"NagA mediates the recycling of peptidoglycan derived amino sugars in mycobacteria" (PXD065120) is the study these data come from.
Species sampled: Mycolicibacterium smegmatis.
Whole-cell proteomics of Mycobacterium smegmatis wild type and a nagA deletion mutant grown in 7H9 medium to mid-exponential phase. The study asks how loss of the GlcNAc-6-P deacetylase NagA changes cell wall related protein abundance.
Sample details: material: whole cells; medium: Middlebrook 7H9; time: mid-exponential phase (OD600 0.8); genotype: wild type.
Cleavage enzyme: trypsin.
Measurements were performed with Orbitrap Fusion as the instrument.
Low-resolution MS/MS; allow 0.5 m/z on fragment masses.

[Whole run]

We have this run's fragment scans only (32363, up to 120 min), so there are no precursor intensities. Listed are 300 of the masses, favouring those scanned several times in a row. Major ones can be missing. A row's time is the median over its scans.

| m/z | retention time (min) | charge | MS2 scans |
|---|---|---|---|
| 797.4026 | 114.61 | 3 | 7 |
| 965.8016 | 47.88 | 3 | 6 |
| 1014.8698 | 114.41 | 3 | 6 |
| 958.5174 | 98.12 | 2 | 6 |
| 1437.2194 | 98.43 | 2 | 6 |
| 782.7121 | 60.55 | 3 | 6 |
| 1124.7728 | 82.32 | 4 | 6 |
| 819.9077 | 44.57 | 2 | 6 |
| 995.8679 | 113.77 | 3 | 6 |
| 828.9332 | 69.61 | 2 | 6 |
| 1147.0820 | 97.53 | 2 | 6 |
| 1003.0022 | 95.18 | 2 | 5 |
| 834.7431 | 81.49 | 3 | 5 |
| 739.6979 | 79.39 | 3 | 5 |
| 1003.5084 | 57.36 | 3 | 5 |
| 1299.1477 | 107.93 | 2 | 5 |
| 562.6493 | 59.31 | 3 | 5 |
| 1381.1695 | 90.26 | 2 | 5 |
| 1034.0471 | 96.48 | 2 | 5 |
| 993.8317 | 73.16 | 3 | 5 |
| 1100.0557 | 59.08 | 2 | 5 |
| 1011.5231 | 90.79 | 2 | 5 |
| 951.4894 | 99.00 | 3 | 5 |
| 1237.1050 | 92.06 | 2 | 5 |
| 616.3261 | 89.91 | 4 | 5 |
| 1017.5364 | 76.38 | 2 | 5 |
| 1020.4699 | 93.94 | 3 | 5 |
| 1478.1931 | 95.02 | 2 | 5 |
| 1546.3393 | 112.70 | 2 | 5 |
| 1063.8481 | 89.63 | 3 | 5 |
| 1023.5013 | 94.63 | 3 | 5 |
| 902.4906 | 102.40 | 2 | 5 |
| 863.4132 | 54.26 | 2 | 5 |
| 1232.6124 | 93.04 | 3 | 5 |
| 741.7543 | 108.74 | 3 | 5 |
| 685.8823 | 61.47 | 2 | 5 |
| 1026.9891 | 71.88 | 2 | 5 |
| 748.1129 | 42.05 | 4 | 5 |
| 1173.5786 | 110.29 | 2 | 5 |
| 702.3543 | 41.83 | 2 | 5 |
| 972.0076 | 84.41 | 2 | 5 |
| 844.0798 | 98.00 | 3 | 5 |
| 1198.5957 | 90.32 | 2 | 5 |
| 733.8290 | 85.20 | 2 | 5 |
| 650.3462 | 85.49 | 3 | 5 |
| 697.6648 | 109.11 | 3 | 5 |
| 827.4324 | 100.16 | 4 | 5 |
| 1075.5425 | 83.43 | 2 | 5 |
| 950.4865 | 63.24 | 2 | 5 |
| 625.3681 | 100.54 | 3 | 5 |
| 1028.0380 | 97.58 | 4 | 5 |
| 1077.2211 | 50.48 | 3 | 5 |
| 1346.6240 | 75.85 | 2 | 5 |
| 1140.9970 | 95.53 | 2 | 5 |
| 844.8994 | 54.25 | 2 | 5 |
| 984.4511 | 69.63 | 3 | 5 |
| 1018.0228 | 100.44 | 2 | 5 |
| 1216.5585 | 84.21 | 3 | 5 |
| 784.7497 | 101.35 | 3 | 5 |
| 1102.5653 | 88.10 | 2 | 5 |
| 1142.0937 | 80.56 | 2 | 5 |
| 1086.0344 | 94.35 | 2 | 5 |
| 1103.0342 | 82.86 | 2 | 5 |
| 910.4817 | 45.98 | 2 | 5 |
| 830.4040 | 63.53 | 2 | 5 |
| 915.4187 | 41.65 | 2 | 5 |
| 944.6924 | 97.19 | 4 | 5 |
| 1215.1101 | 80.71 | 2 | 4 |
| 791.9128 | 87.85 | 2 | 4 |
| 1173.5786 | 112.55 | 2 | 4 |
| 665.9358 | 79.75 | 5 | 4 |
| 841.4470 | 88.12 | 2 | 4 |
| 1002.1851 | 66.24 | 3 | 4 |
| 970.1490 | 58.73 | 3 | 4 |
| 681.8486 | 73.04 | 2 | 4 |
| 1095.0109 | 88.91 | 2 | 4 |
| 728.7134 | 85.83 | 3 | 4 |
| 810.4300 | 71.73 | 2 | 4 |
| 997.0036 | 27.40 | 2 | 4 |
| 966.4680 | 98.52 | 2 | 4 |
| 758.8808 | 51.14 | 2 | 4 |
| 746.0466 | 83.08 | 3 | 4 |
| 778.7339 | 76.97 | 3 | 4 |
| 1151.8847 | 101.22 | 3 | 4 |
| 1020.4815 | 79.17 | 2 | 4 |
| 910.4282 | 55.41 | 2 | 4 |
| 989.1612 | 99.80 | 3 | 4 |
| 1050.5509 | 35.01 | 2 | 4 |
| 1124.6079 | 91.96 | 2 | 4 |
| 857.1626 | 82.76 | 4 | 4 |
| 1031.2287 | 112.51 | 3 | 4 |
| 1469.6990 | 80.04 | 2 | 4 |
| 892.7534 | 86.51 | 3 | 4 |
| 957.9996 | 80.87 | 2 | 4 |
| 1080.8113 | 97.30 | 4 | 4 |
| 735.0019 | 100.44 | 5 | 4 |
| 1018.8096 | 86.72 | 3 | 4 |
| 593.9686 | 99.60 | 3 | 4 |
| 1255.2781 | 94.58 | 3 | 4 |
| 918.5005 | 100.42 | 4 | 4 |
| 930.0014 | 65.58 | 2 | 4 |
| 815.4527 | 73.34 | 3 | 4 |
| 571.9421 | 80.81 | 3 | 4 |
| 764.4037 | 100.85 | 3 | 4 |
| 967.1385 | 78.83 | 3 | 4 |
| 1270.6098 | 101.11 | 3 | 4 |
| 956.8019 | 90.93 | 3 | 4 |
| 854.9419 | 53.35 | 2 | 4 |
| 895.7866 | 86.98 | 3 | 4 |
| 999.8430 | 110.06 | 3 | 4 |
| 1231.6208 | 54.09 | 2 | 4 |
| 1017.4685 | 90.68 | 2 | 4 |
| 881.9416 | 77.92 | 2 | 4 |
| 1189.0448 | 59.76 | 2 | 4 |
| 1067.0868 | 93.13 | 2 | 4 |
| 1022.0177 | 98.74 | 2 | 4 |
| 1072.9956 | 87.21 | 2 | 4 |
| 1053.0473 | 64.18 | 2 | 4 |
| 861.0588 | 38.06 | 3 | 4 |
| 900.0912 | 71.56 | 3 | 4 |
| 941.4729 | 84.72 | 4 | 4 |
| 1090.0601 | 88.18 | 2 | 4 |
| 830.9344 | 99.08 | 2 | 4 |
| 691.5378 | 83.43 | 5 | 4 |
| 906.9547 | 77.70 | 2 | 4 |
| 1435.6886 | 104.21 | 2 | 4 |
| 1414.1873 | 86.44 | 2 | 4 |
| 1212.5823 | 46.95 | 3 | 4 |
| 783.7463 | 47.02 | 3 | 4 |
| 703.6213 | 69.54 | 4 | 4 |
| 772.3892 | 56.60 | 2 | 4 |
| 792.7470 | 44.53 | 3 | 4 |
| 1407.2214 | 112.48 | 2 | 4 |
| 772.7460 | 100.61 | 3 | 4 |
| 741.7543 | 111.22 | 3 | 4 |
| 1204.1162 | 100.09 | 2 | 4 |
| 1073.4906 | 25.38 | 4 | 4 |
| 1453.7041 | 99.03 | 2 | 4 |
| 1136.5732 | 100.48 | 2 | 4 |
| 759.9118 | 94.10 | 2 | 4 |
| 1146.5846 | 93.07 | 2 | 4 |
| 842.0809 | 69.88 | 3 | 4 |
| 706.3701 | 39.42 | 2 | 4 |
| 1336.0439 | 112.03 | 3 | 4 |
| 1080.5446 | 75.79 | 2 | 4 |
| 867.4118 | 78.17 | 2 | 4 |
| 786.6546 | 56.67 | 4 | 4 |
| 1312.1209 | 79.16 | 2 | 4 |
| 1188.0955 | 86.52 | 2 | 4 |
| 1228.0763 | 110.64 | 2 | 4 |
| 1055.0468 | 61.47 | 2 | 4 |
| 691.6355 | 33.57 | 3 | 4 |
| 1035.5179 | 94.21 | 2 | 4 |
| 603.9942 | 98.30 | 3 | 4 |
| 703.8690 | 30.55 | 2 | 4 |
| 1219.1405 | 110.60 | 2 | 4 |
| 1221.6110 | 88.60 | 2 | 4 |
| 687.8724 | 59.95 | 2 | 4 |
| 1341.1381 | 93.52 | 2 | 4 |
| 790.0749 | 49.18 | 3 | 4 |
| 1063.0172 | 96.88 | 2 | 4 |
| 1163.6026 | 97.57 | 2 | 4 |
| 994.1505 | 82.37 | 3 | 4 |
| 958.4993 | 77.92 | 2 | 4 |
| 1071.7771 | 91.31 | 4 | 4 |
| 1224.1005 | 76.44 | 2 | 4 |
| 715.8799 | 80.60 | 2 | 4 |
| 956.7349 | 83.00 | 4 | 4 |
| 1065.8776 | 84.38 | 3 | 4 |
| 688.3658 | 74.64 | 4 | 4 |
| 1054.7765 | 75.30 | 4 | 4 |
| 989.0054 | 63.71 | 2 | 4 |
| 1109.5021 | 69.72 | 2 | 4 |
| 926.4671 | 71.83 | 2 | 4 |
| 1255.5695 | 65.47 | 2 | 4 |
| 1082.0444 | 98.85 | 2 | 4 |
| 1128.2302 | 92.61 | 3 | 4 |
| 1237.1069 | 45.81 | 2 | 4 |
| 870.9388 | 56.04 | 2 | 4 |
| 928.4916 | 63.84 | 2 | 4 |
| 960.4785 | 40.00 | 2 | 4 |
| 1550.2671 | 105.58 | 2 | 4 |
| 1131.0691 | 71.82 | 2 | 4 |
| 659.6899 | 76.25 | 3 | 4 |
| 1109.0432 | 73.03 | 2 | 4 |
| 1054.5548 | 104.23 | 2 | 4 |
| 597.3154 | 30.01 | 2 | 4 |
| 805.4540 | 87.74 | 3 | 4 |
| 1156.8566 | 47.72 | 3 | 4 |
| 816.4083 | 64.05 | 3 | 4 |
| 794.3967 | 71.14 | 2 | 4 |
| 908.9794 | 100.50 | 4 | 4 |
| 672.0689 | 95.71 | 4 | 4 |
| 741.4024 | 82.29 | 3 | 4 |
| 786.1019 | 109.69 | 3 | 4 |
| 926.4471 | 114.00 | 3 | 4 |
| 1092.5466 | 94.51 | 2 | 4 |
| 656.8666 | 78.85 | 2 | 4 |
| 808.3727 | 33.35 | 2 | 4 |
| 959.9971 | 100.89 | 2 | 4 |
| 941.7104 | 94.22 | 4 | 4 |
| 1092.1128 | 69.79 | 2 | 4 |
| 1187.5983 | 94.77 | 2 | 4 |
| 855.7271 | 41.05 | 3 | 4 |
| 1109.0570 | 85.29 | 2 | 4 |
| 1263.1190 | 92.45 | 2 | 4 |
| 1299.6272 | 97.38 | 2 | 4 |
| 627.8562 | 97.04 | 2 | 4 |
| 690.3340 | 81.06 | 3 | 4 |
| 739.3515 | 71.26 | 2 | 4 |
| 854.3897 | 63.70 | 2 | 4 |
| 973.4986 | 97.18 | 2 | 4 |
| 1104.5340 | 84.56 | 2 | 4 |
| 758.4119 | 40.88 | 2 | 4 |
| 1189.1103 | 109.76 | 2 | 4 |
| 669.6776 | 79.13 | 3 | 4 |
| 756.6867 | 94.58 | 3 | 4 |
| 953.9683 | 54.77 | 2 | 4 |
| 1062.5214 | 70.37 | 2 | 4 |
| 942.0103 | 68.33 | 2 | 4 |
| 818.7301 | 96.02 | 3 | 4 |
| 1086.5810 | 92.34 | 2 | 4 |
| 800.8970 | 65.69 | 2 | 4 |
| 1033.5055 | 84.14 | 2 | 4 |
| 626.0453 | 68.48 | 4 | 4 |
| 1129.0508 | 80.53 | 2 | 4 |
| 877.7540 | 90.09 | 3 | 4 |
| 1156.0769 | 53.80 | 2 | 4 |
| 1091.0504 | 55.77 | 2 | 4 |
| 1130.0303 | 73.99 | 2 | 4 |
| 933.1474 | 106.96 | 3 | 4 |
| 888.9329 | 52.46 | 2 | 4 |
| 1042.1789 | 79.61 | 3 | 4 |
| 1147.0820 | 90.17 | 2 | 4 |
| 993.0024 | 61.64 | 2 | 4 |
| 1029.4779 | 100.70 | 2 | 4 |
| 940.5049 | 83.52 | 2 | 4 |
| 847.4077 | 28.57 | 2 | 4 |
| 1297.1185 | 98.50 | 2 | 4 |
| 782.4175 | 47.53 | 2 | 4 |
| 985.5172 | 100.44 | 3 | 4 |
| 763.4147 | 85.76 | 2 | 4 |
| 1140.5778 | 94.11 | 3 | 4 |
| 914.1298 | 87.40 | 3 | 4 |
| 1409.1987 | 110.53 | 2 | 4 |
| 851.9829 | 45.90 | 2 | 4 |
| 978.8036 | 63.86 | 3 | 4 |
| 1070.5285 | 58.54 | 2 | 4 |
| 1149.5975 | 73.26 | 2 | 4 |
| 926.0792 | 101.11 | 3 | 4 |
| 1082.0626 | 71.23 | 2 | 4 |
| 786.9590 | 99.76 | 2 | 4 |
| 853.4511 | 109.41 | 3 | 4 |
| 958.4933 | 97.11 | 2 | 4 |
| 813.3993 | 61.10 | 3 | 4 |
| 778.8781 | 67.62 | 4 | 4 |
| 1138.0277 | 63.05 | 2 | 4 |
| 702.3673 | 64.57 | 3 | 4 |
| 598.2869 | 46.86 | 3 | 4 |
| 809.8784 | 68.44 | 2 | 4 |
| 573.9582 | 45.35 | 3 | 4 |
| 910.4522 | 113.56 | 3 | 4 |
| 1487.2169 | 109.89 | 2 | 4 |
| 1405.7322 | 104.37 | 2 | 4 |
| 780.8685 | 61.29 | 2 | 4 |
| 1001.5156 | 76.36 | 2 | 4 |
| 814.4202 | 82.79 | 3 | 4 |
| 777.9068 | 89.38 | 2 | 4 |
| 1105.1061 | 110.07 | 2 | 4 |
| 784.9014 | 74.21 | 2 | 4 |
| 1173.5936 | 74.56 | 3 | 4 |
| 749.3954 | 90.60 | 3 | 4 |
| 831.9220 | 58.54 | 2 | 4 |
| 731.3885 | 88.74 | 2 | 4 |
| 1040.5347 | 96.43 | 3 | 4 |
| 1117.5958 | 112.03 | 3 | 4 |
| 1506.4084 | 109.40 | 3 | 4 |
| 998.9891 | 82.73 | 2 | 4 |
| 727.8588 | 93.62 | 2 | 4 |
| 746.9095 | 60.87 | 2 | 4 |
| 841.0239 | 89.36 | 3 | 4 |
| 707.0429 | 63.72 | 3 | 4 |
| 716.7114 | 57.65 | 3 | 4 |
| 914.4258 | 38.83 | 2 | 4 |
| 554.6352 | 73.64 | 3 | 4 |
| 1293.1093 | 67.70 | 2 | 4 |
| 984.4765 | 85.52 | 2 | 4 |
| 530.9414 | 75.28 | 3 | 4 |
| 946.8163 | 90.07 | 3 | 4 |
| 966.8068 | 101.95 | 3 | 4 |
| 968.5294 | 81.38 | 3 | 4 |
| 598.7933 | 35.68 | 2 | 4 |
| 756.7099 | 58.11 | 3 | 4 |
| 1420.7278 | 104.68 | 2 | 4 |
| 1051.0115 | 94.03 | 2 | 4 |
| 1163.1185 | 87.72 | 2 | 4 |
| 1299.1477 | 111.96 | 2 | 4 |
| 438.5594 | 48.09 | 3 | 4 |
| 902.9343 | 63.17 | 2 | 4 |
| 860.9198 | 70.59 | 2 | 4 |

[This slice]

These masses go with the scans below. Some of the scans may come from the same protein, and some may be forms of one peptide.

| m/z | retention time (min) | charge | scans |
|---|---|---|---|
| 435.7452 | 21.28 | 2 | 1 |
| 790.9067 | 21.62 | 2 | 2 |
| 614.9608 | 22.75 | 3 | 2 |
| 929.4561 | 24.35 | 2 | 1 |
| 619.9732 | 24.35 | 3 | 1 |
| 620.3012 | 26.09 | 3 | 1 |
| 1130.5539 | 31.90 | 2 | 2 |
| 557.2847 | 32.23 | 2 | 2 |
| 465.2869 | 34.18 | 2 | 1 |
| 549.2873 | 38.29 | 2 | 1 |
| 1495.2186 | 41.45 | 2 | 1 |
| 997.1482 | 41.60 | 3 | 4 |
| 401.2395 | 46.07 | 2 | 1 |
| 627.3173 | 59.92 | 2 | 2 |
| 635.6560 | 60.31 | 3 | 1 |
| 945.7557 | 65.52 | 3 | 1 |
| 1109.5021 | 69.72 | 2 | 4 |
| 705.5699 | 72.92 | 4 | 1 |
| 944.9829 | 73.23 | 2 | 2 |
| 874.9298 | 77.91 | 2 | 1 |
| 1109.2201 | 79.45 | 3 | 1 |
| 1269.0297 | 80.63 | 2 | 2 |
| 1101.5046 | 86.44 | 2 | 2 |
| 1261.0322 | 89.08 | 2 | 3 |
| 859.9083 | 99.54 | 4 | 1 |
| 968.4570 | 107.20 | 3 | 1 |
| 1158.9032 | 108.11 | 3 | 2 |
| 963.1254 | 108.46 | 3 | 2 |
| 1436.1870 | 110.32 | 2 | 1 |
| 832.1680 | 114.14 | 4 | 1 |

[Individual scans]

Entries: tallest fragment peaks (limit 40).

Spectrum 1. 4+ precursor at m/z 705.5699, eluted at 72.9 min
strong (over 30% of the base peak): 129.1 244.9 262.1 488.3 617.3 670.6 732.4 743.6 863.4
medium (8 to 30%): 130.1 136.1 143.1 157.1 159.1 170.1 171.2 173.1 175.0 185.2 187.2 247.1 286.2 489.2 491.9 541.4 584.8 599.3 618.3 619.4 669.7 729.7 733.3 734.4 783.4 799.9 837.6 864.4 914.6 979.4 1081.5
Best hit: GIKDTSDQHVWAFLGDGEMDEPESR, 99%
Protein: Pyruvate dehydrogenase E1 component (aceE, A0R0B0)
Annotation:
mz,ion
175.0,y1+
262.1,y2+
488.3,y4+
244.9,y4++
617.3,y5+
732.4,y6+
863.4,y7+
171.2,b2+
491.9,b9++
1081.5,b10+
541.4,b10++
669.7,b12++
743.6,b13++
799.9,b14++
914.6,b17++
157.1,y1-H2O+
599.3,y5-H2O+
143.1,a2+
159.1,Imm-W
489.2,y4+ isotope
618.3,y5+ isotope
733.3,y6+ isotope
864.4,y7+ isotope

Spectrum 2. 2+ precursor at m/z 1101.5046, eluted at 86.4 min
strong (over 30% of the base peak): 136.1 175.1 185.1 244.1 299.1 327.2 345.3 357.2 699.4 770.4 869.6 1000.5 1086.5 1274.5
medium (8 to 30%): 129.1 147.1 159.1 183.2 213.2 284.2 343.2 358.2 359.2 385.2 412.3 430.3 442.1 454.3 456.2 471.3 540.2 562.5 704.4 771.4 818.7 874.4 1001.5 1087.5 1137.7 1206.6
Best hit: DGALVNLMNSTPDGDYQTYK, 90%
Protein: Pyruvate dehydrogenase E1 component (aceE, A0R0B0)
Annotation:
mz,ion
147.1,y1+
874.4,y7+
1086.5,y9+
1274.5,y11+
244.1,b3+
357.2,b4+
456.2,b5+
129.1,y1-H2O+
136.1,Imm-Y
1087.5,y9+ isotope

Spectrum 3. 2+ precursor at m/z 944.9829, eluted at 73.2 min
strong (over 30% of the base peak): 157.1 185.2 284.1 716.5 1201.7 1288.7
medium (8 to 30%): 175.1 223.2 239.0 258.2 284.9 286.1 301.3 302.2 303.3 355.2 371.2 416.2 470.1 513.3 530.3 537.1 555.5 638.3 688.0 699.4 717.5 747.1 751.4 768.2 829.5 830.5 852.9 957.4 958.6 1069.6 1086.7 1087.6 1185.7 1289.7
Best hit: ALVADMSDQEIWNLKR, 99%
Protein: Pyruvate dehydrogenase E1 component (aceE, A0R0B0)
Annotation:
mz,ion
175.1,y1+
303.3,y2+
416.2,y3+
530.3,y4+
716.5,y5+
829.5,y6+
958.6,y7+
1086.7,y8+
1201.7,y9+
1288.7,y10+
768.2,y12++
852.9,y14++
185.2,b2+
284.1,b3+
355.2,b4+
470.1,b5+
286.1,y2-NH3+
513.3,y4-NH3+
699.4,y5-NH3+
1069.6,y8-NH3+
157.1,a2+ or y1-H2O+
717.5,y5+ isotope
830.5,y6+ isotope
1087.6,y8+ isotope
1289.7,y10+ isotope

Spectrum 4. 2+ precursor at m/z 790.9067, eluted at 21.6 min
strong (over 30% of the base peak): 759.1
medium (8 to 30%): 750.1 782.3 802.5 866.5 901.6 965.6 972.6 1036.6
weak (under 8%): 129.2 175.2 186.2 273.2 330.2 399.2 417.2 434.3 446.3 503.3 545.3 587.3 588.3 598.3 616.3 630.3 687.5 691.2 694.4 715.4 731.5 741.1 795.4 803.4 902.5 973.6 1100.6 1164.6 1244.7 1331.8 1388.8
Best hit: unassigned

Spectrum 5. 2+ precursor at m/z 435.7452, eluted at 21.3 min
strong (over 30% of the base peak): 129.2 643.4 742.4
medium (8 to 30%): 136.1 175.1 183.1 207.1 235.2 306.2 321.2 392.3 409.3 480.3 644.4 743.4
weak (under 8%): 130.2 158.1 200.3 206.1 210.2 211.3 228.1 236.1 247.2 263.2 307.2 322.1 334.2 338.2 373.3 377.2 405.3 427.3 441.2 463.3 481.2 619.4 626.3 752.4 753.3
Best hit: KVYAAYR, 99%
Protein: Pyruvate dehydrogenase E1 component (aceE, A0R0B0)
Annotation:
mz,ion
175.1,y1+
338.2,y2+
409.3,y3+
480.3,y4+
643.4,y5+
742.4,y6+
228.1,b2+
158.1,y1-NH3+
321.2,y2-NH3+
392.3,y3-NH3+
463.3,y4-NH3+
626.3,y5-NH3+
210.2,b2-H2O+
373.3,b3-H2O+
200.3,a2+
136.1,Imm-Y
481.2,y4+ isotope
644.4,y5+ isotope
743.4,y6+ isotope

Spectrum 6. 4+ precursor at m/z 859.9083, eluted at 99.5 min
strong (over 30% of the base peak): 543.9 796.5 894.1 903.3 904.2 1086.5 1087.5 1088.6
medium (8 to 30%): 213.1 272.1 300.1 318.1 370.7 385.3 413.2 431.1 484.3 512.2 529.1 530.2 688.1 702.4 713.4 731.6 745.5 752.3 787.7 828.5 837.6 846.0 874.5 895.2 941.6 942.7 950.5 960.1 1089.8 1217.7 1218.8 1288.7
Best hit: EWDVLLHADRDGALVNLMNSTPDGDYQTYK, 90%
Protein: Pyruvate dehydrogenase E1 component (aceE, A0R0B0)
Annotation:
mz,ion
702.4,y5+
874.5,y7+
1086.5,y9+
543.9,y9++
431.1,b3+
530.2,b4+
796.5,b14++
846.0,b15++
903.3,b16++
413.2,b3-H2O+
512.2,b4-H2O+
1217.7,b10-H2O+
894.1,b16-H2O++
950.5,b17-H2O++
1087.5,y9+ isotope

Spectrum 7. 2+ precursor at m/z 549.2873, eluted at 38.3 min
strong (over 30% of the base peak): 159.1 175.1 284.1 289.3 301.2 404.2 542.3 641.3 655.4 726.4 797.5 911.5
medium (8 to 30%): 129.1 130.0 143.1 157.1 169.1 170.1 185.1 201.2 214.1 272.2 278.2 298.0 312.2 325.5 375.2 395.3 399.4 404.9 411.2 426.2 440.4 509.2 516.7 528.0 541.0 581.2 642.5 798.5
Best hit: WNAAIMVHR, 99%
Protein: Pyruvate dehydrogenase E1 component (aceE, A0R0B0)
Annotation:
mz,ion
175.1,y1+
312.2,y2+
411.2,y3+
542.3,y4+
655.4,y5+
726.4,y6+
797.5,y7+
399.4,y7++
911.5,y8+
301.2,b2+
157.1,y1-H2O+
284.1,b2-NH3+
426.2,b4-NH3+
798.5,y7+ isotope

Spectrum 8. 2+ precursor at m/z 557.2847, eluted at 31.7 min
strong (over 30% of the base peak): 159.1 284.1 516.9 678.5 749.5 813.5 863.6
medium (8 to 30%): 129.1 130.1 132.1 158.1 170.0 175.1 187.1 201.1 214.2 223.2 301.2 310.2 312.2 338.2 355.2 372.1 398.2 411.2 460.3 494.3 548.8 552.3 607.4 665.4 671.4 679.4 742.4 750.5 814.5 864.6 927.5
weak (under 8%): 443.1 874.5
Relative to scan 7, this peptide measures about 15.99 Da heavier. The peaks in common include scan 7's b2+, y1+, y2+ and y3+. Shifted by that mass: scan 7's y5+ to 671.4, y6+ to 742.4, y7+ to 813.5, y8+ to 927.5.
Best hit: WNAAIM(ox)VHR, 99%
Protein: Pyruvate dehydrogenase E1 component (aceE, A0R0B0)
Annotation:
mz,ion
175.1,y1+
312.2,y2+
411.2,y3+
671.4,y5+
742.4,y6+
813.5,y7+
927.5,y8+
301.2,b2+
372.1,b3+
443.1,b4+
158.1,y1-NH3+
284.1,b2-NH3+
355.2,b3-NH3+
814.5,y7+ isotope

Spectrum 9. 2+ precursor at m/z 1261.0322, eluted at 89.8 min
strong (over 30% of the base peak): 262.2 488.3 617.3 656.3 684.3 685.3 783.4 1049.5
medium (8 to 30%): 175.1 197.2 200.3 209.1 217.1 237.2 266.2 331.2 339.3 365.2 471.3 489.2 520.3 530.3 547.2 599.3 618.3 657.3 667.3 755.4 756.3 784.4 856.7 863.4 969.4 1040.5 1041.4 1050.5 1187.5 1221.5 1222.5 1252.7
Relative to scan 1, the neutral mass is about 298.20 Da lighter. Recurring here: scan 1's y1+, y2+, y4+, y5+ and y7+. Moved by the same mass: that scan's b10+ to 783.4 (b7+ here).
Best hit: DTSDQHVWAFLGDGEMDEPESR, 99%
Protein: Pyruvate dehydrogenase E1 component (aceE, A0R0B0)
Annotation:
mz,ion
175.1,y1+
262.2,y2+
488.3,y4+
617.3,y5+
863.4,y7+
1049.5,y9+
1221.5,y11+
217.1,b2+
547.2,b5+
684.3,b6+
783.4,b7+
969.4,b8+
1040.5,b9+
1187.5,b10+
471.3,y4-NH3+
599.3,y5-H2O+
530.3,b5-NH3+
667.3,b6-NH3+
656.3,a6+
755.4,a7+
489.2,y4+ isotope
618.3,y5+ isotope
685.3,b6+ isotope
784.4,b7+ isotope
1050.5,y9+ isotope
1222.5,y11+ isotope

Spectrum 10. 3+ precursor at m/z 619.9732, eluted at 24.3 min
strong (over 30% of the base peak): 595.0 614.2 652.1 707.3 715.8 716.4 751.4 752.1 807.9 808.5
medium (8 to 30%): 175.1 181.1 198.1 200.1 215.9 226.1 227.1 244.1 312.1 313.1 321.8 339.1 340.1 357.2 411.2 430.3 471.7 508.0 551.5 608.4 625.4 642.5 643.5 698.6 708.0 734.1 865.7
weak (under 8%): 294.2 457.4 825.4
Best hit: QDLAQNSSTAAEPDRVR, 99%
Protein: Pyruvate dehydrogenase E1 component (aceE, A0R0B0)
Annotation:
mz,ion
175.1,y1+
430.3,y3+
215.9,y3++
642.5,y5+
321.8,y5++
457.4,y8++
508.0,y9++
551.5,y10++
595.0,y11++
652.1,y12++
715.8,y13++
751.4,y14++
807.9,y15++
865.7,y16++
244.1,b2+
357.2,b3+
625.4,y5-NH3+
825.4,y7-NH3+
226.1,b2-H2O+
340.1,b3-NH3+
411.2,b4-NH3+
339.1,b3-H2O+ or y9+++
614.2,p-H2O+++

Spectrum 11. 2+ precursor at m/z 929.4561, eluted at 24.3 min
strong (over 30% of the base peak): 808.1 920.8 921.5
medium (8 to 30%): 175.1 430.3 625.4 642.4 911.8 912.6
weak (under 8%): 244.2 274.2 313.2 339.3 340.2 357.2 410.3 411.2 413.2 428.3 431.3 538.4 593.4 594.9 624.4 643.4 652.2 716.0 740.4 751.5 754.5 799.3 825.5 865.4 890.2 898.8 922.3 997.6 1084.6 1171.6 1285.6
The same neutral mass as scan 10, at another charge and at about the same time. Shared peaks include that scan's b3+, y1+, y3+, y5+, y13++, y14++, y15++ and y16++.
Best hit: QDLAQNSSTAAEPDRVR, 99%
Protein: Pyruvate dehydrogenase E1 component (aceE, A0R0B0)
Annotation:
mz,ion
175.1,y1+
274.2,y2+
430.3,y3+
642.4,y5+
716.0,y13++
751.5,y14++
808.1,y15++
865.4,y16++
244.2,b2+
357.2,b3+
428.3,b4+
413.2,y3-NH3+
624.4,y5-H2O+
625.4,y5-NH3+
754.5,y6-NH3+
825.5,y7-NH3+
997.6,y9-NH3+
1084.6,y10-NH3+
1171.6,y11-NH3+
339.3,b3-H2O+
340.2,b3-NH3+
410.3,b4-H2O+
411.2,b4-NH3+
538.4,b5-H2O+
740.4,b7-NH3+
920.8,p-H2O++
431.3,y3+ isotope
643.4,y5+ isotope

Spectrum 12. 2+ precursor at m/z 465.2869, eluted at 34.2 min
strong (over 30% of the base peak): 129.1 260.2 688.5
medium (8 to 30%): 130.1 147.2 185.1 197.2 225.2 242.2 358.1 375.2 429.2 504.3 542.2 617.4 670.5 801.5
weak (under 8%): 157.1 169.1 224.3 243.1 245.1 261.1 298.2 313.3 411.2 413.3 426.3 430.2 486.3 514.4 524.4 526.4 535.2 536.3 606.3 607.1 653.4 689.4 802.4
Best hit: KLALEDLK, 99%
Protein: Pyruvate dehydrogenase E1 component (aceE, A0R0B0)
Annotation:
mz,ion
147.2,y1+
260.2,y2+
375.2,y3+
504.3,y4+
617.4,y5+
688.5,y6+
801.5,y7+
242.2,b2+
313.3,b3+
426.3,b4+
670.5,b6+
129.1,y1-H2O+
486.3,y4-H2O+
224.3,b2-H2O+
225.2,b2-NH3+
653.4,b6-NH3+
689.4,y6+ isotope
802.4,y7+ isotope

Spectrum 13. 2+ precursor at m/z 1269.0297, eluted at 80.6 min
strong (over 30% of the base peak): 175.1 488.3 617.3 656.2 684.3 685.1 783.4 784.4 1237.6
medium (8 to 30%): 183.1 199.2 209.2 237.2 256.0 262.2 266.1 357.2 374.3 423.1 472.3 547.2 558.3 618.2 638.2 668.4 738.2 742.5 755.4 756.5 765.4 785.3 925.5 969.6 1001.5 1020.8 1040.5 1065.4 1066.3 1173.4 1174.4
Compared with scan 9, this peptide measures about 15.99 Da heavier. Shared peaks include scan 9's b6+, b7+, b8+, b9+, y1+, y2+, y4+ and y5+. Shifted by that mass: scan 9's y9+ to 1065.4, y11+ to 1237.6.
Best hit: DTSDQHVWAFLGDGEM(ox)DEPESR, 99%
Protein: Pyruvate dehydrogenase E1 component (aceE, A0R0B0)
Annotation:
mz,ion
175.1,y1+
262.2,y2+
488.3,y4+
617.3,y5+
1065.4,y9+
1237.6,y11+
547.2,b5+
684.3,b6+
783.4,b7+
969.6,b8+
1040.5,b9+
374.3,y3-NH3+
199.2,b2-H2O+
656.2,a6+
755.4,a7+
765.4,b7-H2O+ or b14++
618.2,y5+ isotope
685.1,b6+ isotope
784.4,b7+ isotope

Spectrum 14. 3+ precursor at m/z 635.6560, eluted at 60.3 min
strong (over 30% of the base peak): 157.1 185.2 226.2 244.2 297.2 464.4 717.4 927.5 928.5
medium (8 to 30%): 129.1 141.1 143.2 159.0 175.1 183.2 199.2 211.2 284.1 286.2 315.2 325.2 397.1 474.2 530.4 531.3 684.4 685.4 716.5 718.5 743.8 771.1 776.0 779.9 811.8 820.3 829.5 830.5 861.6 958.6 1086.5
Relative to scan 3, this peptide measures about 15.99 Da heavier. Recurring here: that scan's b2+, b3+, y1+, y4+, y5+, y6+, y7+ and y8+. Moved by the same mass, divided by the ion's charge: scan 3's y12++ to 776.0.
Best hit: ALVADM(ox)SDQEIWNLKR, 99%
Protein: Pyruvate dehydrogenase E1 component (aceE, A0R0B0)
Annotation:
mz,ion
175.1,y1+
530.4,y4+
716.5,y5+
829.5,y6+
958.6,y7+
1086.5,y8+
776.0,y12++
811.8,y13++
185.2,b2+
284.1,b3+
474.2,b9++
286.2,y2-NH3+
157.1,a2+ or y1-H2O+
159.0,Imm-W

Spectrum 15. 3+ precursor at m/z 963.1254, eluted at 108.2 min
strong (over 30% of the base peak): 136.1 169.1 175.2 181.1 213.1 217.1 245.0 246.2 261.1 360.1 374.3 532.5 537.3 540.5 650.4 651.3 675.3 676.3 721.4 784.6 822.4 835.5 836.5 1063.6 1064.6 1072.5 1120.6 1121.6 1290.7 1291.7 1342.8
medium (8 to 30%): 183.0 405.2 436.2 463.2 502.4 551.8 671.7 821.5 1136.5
Best hit: LM(ox)PDFWEFPTVSMGLGPMNAIYQAR, 55%; or LMPDFWEFPTVSM(ox)GLGPMNAIYQAR, 35%
The peaks do not settle the modification site.
Protein: Pyruvate dehydrogenase E1 component (aceE, A0R0B0)
Annotation, taking the likeliest candidate:
mz,ion
175.2,y1+
246.2,y2+
374.3,y3+
537.3,y4+
650.4,y5+
721.4,y6+
835.5,y7+
1063.6,y9+
532.5,y9++
1120.6,y10+
1290.7,y12+
261.1,b2+
551.8,y10-H2O++
136.1,Imm-Y
651.3,y5+ isotope
836.5,y7+ isotope
1064.6,y9+ isotope
1121.6,y10+ isotope
1291.7,y12+ isotope

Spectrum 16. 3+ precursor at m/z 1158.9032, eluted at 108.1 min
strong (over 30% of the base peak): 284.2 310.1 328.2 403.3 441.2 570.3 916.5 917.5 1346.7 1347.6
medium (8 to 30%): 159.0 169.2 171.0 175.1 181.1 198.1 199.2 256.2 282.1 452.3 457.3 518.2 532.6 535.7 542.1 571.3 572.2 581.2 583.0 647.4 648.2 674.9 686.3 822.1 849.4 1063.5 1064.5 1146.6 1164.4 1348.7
Best hit: VAIPALTSTDYVNTIPTELEPWFPGDEDVER, 90%
Protein: Pyruvate dehydrogenase E1 component (aceE, A0R0B0)
Annotation:
mz,ion
175.1,y1+
403.3,y3+
518.2,y4+
647.4,y5+
916.5,y8+
1063.5,y9+
1346.7,y11+
171.0,b2+
284.2,b3+
452.3,b5+
256.2,a3+
159.0,Imm-W
917.5,y8+ isotope
1347.6,y11+ isotope

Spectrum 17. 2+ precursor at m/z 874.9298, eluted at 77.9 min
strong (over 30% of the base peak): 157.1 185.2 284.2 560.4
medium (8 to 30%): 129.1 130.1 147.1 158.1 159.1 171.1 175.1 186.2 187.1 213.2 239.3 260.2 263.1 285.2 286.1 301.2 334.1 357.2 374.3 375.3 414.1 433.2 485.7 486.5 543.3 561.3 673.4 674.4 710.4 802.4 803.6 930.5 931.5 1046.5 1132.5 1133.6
Relative to scan 14, this peptide measures about 156.10 Da lighter. Shared peaks include scan 14's b2+ and b3+. Moved by the same mass: scan 14's y4+ to 374.3 (y3+ here), y5+ to 560.4 (y4+ here), y6+ to 673.4 (y5+ here), y7+ to 802.4 (y6+ here), y8+ to 930.5 (y7+ here).
Best hit: ALVADM(ox)SDQEIWNLK, 99%
Protein: Pyruvate dehydrogenase E1 component (aceE, A0R0B0)
Annotation:
mz,ion
147.1,y1+
260.2,y2+
374.3,y3+
560.4,y4+
673.4,y5+
802.4,y6+
930.5,y7+
1132.5,y9+
185.2,b2+
284.2,b3+
129.1,y1-H2O+
357.2,y3-NH3+
543.3,y4-NH3+
157.1,a2+
159.1,Imm-W
561.3,y4+ isotope
674.4,y5+ isotope
1133.6,y9+ isotope

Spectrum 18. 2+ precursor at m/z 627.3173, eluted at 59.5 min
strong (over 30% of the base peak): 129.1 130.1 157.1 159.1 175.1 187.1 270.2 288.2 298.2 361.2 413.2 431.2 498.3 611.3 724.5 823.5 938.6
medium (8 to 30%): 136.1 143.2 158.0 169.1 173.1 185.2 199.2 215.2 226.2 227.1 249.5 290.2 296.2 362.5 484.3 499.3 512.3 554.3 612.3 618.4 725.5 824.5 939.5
Best hit: EWDVLLHADR, 99%
Protein: Pyruvate dehydrogenase E1 component (aceE, A0R0B0)
Annotation:
mz,ion
175.1,y1+
290.2,y2+
361.2,y3+
498.3,y4+
611.3,y5+
724.5,y6+
823.5,y7+
938.6,y8+
431.2,b3+
157.1,y1-H2O+
298.2,b2-H2O+
413.2,b3-H2O+
512.3,b4-H2O+
288.2,a2+
618.4,p-H2O++
159.1,Imm-W
499.3,y4+ isotope
612.3,y5+ isotope
725.5,y6+ isotope
824.5,y7+ isotope
939.5,y8+ isotope

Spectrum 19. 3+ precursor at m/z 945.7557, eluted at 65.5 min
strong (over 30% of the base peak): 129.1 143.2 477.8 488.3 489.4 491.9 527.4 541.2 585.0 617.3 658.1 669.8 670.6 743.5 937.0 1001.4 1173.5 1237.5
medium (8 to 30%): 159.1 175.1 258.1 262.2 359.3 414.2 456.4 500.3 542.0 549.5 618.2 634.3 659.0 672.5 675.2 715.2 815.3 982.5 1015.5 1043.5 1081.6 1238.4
Against scan 1, the neutral mass is about 15.99 Da heavier. Recurring here: scan 1's b10+, b10++, b12++, b13++, y1+, y2+, y4+ and y5+.
Best hit: GIKDTSDQHVWAFLGDGEM(ox)DEPESR, 99%
Protein: Pyruvate dehydrogenase E1 component (aceE, A0R0B0)
Annotation:
mz,ion
175.1,y1+
262.2,y2+
488.3,y4+
617.3,y5+
1237.5,y11+
414.2,b4+
258.1,b5++
359.3,b7++
982.5,b9+
491.9,b9++
1081.6,b10+
541.2,b10++
634.3,b11++
669.8,b12++
743.5,b13++
715.2,y6-NH3+
1043.5,b19-H2O++
143.2,a2+
159.1,Imm-W
618.2,y5+ isotope
1238.4,y11+ isotope

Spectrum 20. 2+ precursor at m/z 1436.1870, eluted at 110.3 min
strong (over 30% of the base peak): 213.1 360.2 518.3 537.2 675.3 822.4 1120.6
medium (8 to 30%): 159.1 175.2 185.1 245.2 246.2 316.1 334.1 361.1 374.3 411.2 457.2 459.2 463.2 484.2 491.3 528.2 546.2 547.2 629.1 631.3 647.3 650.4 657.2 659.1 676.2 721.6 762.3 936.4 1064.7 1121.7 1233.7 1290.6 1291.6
Best hit: LMPDFWEFPTVSMGLGPMNAIYQAR, 90%
Protein: Pyruvate dehydrogenase E1 component (aceE, A0R0B0)
Annotation:
mz,ion
175.2,y1+
246.2,y2+
374.3,y3+
537.2,y4+
650.4,y5+
1120.6,y10+
1233.7,y11+
1290.6,y12+
245.2,b2+
457.2,b4+
159.1,Imm-W
1121.7,y10+ isotope
1291.6,y12+ isotope

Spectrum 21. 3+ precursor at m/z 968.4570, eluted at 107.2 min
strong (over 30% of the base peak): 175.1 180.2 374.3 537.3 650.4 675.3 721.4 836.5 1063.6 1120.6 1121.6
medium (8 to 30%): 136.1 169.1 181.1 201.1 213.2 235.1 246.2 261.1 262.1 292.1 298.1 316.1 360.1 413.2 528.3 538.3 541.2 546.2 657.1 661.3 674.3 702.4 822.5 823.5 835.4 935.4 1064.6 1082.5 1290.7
Compared with scan 20, this peptide measures about 31.99 Da heavier. The peaks in common include that scan's y1+, y2+, y3+, y4+, y5+, y10+ and y12+.
Best hit: LM(ox)PDFWEFPTVSM(ox)GLGPMNAIYQAR, 99%
Protein: Pyruvate dehydrogenase E1 component (aceE, A0R0B0)
Annotation:
mz,ion
175.1,y1+
246.2,y2+
374.3,y3+
537.3,y4+
650.4,y5+
721.4,y6+
835.4,y7+
1063.6,y9+
1120.6,y10+
1290.7,y12+
261.1,b2+
935.4,b7+
1082.5,b8+
136.1,Imm-Y
538.3,y4+ isotope
1064.6,y9+ isotope
1121.6,y10+ isotope

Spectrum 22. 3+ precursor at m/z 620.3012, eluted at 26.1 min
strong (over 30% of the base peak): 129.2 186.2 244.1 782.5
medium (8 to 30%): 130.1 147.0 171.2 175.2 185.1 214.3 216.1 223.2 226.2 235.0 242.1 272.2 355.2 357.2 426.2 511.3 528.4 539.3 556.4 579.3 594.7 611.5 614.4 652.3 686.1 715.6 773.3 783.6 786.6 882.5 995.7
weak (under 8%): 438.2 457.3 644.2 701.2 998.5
Relative to scan 10, the neutral mass is about 0.98 Da heavier. The peaks in common include that scan's b2+, b3+, y1+, y8++, y11++ and y12++.
Best hit: QDLAQN(deam)SSTAAEPDRVR, 85%
Protein: Pyruvate dehydrogenase E1 component (aceE, A0R0B0)
Annotation:
mz,ion
175.2,y1+
457.3,y8++
594.7,y11++
652.3,y12++
244.1,b2+
357.2,b3+
556.4,b5+
715.6,b14++
644.2,y12-NH3++
226.2,b2-H2O+
216.1,a2+
528.4,y4-NH3+ or a5+
539.3,b5-NH3+ or y15+++
614.4,p-H2O+++

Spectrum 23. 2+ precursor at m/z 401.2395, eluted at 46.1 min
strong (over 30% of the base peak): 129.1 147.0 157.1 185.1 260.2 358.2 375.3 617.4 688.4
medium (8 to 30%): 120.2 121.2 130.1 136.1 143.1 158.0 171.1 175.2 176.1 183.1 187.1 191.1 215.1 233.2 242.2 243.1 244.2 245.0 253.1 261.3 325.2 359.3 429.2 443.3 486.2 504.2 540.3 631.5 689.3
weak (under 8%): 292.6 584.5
Against scan 12, the neutral mass is about 128.09 Da lighter. The peaks in common include that scan's y1+, y2+, y3+, y4+, y5+ and y6+. Shifted by that mass: that scan's b3+ to 185.1 (b2+ here).
Best hit: LALEDLK, 99%
Protein: Pyruvate dehydrogenase E1 component (aceE, A0R0B0)
Annotation:
mz,ion
147.0,y1+
260.2,y2+
375.3,y3+
504.2,y4+
617.4,y5+
688.4,y6+
185.1,b2+
129.1,y1-H2O+
242.2,y2-H2O+
243.1,y2-NH3+
358.2,y3-NH3+
486.2,y4-H2O+
157.1,a2+
359.3,y3-NH3+ isotope
689.3,y6+ isotope

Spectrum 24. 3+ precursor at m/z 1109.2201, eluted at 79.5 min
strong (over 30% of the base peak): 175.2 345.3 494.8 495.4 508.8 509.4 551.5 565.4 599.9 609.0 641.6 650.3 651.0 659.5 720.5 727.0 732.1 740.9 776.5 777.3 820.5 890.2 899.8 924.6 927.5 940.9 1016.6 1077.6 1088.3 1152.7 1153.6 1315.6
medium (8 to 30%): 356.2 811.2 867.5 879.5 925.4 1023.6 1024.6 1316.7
Best hit: AQRPGVGVGGHISTYASSATLYEVGFNHFFR, 99%
Protein: Pyruvate dehydrogenase E1 component (aceE, A0R0B0)
Annotation:
mz,ion
175.2,y1+
720.5,y5+
867.5,y6+
924.6,y7+
1023.6,y8+
1152.7,y9+
1315.6,y10+
356.2,b3+
879.5,b10+
1016.6,b11+
508.8,b11++
565.4,b12++
609.0,b13++
659.5,b14++
740.9,b15++
776.5,b16++
599.9,b19+++
811.2,b17-H2O++
925.4,y7+ isotope
1153.6,y9+ isotope
1316.7,y10+ isotope

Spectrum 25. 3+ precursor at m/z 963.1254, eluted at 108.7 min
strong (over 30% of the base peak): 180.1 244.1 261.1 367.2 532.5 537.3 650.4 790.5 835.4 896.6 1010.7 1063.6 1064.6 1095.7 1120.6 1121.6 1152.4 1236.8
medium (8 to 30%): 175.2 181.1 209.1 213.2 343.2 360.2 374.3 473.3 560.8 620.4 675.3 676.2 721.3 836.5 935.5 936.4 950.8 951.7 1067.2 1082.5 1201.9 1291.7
Against scan 21, this peptide measures about 15.99 Da lighter. Recurring here: that scan's y1+, y3+, y4+, y5+, y6+, y7+, y9+ and y10+.
Best hit: LM(ox)PDFWEFPTVSMGLGPMNAIYQAR, 99%
Protein: Pyruvate dehydrogenase E1 component (aceE, A0R0B0)
Annotation:
mz,ion
175.2,y1+
374.3,y3+
537.3,y4+
650.4,y5+
721.3,y6+
835.4,y7+
1063.6,y9+
532.5,y9++
1120.6,y10+
560.8,y10++
261.1,b2+
473.3,b4+
620.4,b5+
935.5,b7+
1082.5,b8+
790.5,b13-H2O++
836.5,y7+ isotope
936.4,b7+ isotope
1064.6,y9+ isotope
1121.6,y10+ isotope

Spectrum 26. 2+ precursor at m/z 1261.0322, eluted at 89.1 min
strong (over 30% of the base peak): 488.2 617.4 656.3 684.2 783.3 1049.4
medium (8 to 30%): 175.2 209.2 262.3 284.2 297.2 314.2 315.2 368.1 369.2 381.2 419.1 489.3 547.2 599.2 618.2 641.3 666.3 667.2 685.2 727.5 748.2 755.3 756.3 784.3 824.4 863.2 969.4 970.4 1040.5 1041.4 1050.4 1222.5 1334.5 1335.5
Same precursor as scan 9. Recurring here: that scan's b8+, b9+, y1+, y2+, y4+, y5+, y7+ and y9+.
Best hit: DTSDQHVWAFLGDGEMDEPESR, 99%
Protein: Pyruvate dehydrogenase E1 component (aceE, A0R0B0)
Annotation:
mz,ion
175.2,y1+
262.3,y2+
488.2,y4+
617.4,y5+
863.2,y7+
1049.4,y9+
1334.5,y12+
419.1,b4+
547.2,b5+
684.2,b6+
783.3,b7+
969.4,b8+
1040.5,b9+
599.2,y5-H2O+
666.3,b6-H2O+
656.3,a6+
755.3,a7+
489.3,y4+ isotope
618.2,y5+ isotope
685.2,b6+ isotope
784.3,b7+ isotope
1041.4,b9+ isotope
1335.5,y12+ isotope

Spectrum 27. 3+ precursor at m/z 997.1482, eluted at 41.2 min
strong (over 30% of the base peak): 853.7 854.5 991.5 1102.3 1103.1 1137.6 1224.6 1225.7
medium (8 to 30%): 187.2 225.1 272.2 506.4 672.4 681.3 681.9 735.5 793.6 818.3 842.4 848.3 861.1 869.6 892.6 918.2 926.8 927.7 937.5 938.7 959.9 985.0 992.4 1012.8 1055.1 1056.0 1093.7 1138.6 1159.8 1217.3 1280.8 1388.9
Best hit: LTTDQLDGFRQEHSHSGGGLPSYPHPR, 90%
Protein: Pyruvate dehydrogenase E1 component (aceE, A0R0B0)
Annotation:
mz,ion
272.2,y2+
506.4,y4+
853.7,y7+
1137.6,y11+
1224.6,y12+
681.3,y13++
793.6,y15++
1102.3,y20++
1159.8,y21++
959.9,y26+++
672.4,b6+
926.8,b16++
1012.8,b19++
918.2,b16-H2O++
187.2,a2+
854.5,y7+ isotope
1138.6,y11+ isotope
1225.7,y12+ isotope

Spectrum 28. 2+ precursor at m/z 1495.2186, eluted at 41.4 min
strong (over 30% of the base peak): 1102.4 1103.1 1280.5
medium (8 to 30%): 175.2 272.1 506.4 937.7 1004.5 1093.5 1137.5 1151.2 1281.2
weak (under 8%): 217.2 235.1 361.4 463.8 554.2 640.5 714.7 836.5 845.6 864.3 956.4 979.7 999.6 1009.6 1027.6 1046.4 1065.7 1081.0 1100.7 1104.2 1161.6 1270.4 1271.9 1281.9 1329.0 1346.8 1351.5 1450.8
The same neutral mass as scan 27, in a different charge state and at about the same time. Shared peaks include scan 27's y2+, y4+, y11+ and y20++.
Best hit: LTTDQLDGFRQEHSHSGGGLPSYPHPR, 90%
Protein: Pyruvate dehydrogenase E1 component (aceE, A0R0B0)
Annotation:
mz,ion
175.2,y1+
272.1,y2+
506.4,y4+
1137.5,y11+
1102.4,y20++
1280.5,y23++
836.5,y7-NH3+
1093.5,y20-H2O++ or y20-NH3++

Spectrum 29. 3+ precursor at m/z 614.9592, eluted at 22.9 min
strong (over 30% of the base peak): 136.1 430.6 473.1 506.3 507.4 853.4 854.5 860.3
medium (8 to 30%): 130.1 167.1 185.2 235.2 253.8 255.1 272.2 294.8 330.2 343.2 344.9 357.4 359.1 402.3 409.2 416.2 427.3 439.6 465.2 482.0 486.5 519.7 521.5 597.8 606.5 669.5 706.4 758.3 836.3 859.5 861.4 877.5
Against scan 27, the neutral mass is about 1146.57 Da lighter. Recurring here: scan 27's y2+, y4+ and y7+.
Best hit: QEHSHSGGGLPSYPHPR, 99%
Protein: Pyruvate dehydrogenase E1 component (aceE, A0R0B0)
Annotation:
mz,ion
272.2,y2+
409.2,y3+
506.3,y4+
253.8,y4++
853.4,y7+
427.3,y7++
706.4,b6+
877.5,b9+
465.2,b4-NH3+
669.5,b13++ or y5+
136.1,Imm-Y
507.4,y4+ isotope
854.5,y7+ isotope

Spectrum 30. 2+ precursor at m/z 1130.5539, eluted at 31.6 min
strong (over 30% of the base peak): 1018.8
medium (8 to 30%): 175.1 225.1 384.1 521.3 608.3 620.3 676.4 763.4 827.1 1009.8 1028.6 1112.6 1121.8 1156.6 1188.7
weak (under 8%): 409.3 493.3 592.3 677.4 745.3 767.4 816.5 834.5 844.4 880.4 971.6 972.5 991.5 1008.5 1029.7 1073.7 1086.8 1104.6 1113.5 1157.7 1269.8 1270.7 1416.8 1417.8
Best hit: SHPGGGDHVFIQGHASPGIYAR, 99%
Protein: Pyruvate dehydrogenase E1 component (aceE, A0R0B0)
Annotation:
mz,ion
175.1,y1+
409.3,y3+
676.4,y6+
763.4,y7+
834.5,y8+
971.6,y9+
1028.6,y10+
1156.6,y11+
1269.8,y12+
1416.8,y13+
827.1,y15++
1018.8,y20++
225.1,b2+
493.3,b6+
608.3,b7+
745.3,b8+
844.4,b9+
991.5,b10+
1104.6,b11+
1009.8,y20-H2O++
1121.8,p-H2O++
677.4,y6+ isotope
972.5,y9+ isotope
1029.7,y10+ isotope
1157.7,y11+ isotope
1270.7,y12+ isotope
1417.8,y13+ isotope

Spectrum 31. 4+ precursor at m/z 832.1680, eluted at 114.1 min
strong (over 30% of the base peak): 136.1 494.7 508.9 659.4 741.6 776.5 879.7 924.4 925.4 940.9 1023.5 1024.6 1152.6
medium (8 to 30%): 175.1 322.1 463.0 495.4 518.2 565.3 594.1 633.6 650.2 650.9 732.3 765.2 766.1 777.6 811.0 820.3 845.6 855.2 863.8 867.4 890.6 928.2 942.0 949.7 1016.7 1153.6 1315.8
Same neutral mass as scan 24, in a different charge state, but 35 min later. Recurring here: that scan's b14++, b16++, y1+, y6+, y7+, y8+, y9+ and y10+.
Best hit: AQRPGVGVGGHISTYASSATLYEVGFNHFFR, 99%
Protein: Pyruvate dehydrogenase E1 component (aceE, A0R0B0)
Annotation:
mz,ion
175.1,y1+
322.1,y2+
867.4,y6+
924.4,y7+
463.0,y7++
1023.5,y8+
1152.6,y9+
1315.8,y10+
1016.7,b11+
508.9,b11++
565.3,b12++
659.4,b14++
494.7,b15+++
776.5,b16++
518.2,b16+++
820.3,b17++
949.7,b20++
633.6,b20+++
732.3,b15-H2O++ or b15-NH3++
136.1,Imm-Y
925.4,y7+ isotope
1024.6,y8+ isotope
1153.6,y9+ isotope

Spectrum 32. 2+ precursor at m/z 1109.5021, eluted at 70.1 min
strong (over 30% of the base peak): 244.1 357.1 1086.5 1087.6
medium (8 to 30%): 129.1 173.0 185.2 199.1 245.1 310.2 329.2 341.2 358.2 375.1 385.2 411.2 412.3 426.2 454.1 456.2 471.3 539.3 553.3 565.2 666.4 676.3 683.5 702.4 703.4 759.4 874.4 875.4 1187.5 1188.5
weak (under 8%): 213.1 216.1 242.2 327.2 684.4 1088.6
Relative to scan 2, the neutral mass is about 15.99 Da heavier. Recurring here: scan 2's b3+, b4+, b5+, y7+ and y9+.
Best hit: DGALVNLM(ox)NSTPDGDYQTYK, 99%
Protein: Pyruvate dehydrogenase E1 component (aceE, A0R0B0)
Annotation:
mz,ion
310.2,y2+
411.2,y3+
539.3,y4+
702.4,y5+
874.4,y7+
1086.5,y9+
1187.5,y10+
173.0,b2+
244.1,b3+
357.1,b4+
456.2,b5+
683.5,b7+
129.1,y1-H2O+
759.4,y13-H2O++
553.3,b6-NH3+
666.4,b7-NH3+
216.1,a3+
329.2,a4+
358.2,b4+ isotope
703.4,y5+ isotope
875.4,y7+ isotope
1087.6,y9+ isotope
1188.5,y10+ isotope

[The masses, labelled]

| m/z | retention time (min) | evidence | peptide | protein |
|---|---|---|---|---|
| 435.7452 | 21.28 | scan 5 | KVYAAYR | aceE |
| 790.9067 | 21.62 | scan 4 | unknown | - |
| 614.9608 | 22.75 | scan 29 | QEHSHSGGGLPSYPHPR | aceE |
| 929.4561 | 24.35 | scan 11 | QDLAQNSSTAAEPDRVR | aceE |
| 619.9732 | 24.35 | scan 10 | QDLAQNSSTAAEPDRVR | aceE |
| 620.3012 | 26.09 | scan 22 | QDLAQN(deam)SSTAAEPDRVR | aceE |
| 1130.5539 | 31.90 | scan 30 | SHPGGGDHVFIQGHASPGIYAR | aceE |
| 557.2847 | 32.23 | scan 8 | WNAAIM(ox)VHR | aceE |
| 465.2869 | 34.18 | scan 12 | KLALEDLK | aceE |
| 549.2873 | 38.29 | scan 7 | WNAAIMVHR | aceE |
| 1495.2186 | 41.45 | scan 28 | LTTDQLDGFRQEHSHSGGGLPSYPHPR | aceE |
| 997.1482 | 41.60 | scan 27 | LTTDQLDGFRQEHSHSGGGLPSYPHPR | aceE |
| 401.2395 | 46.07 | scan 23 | LALEDLK | aceE |
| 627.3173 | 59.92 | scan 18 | EWDVLLHADR | aceE |
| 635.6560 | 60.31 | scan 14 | ALVADM(ox)SDQEIWNLKR | aceE |
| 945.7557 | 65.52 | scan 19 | GIKDTSDQHVWAFLGDGEM(ox)DEPESR | aceE |
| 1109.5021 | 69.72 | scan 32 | DGALVNLM(ox)NSTPDGDYQTYK | aceE |
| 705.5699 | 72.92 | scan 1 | GIKDTSDQHVWAFLGDGEMDEPESR | aceE |
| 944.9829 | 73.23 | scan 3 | ALVADMSDQEIWNLKR | aceE |
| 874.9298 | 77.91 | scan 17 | ALVADM(ox)SDQEIWNLK | aceE |
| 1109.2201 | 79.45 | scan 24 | AQRPGVGVGGHISTYASSATLYEVGFNHFFR | aceE |
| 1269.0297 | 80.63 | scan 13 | DTSDQHVWAFLGDGEM(ox)DEPESR | aceE |
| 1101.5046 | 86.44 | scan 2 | DGALVNLMNSTPDGDYQTYK | aceE |
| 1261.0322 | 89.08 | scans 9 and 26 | DTSDQHVWAFLGDGEMDEPESR | aceE |
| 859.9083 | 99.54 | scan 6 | EWDVLLHADRDGALVNLMNSTPDGDYQTYK | aceE |
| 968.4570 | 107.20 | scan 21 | LM(ox)PDFWEFPTVSM(ox)GLGPMNAIYQAR | aceE |
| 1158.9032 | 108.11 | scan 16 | VAIPALTSTDYVNTIPTELEPWFPGDEDVER | aceE |
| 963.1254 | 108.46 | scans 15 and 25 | LM(ox)PDFWEFPTVSMGLGPMNAIYQAR | aceE |
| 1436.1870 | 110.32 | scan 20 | LMPDFWEFPTVSMGLGPMNAIYQAR | aceE |
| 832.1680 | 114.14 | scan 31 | AQRPGVGVGGHISTYASSATLYEVGFNHFFR | aceE |

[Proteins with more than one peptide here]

- Scans 1, 2, 3, 5, 6, 7, 8, 9, 10, 11, 12, 13, 14, 15, 16, 17, 18, 19, 20, 21, 22, 23, 24, 25, 26, 27, 28, 29, 30, 31 and 32: 18 peptides of Pyruvate dehydrogenase E1 component (aceE, A0R0B0). These scans cover residues 8-24, 77-107, 115-154, 157-178, 185-236, 245-269, 327-356, 376-391, 398-404 and 441-448 of its 929 residues.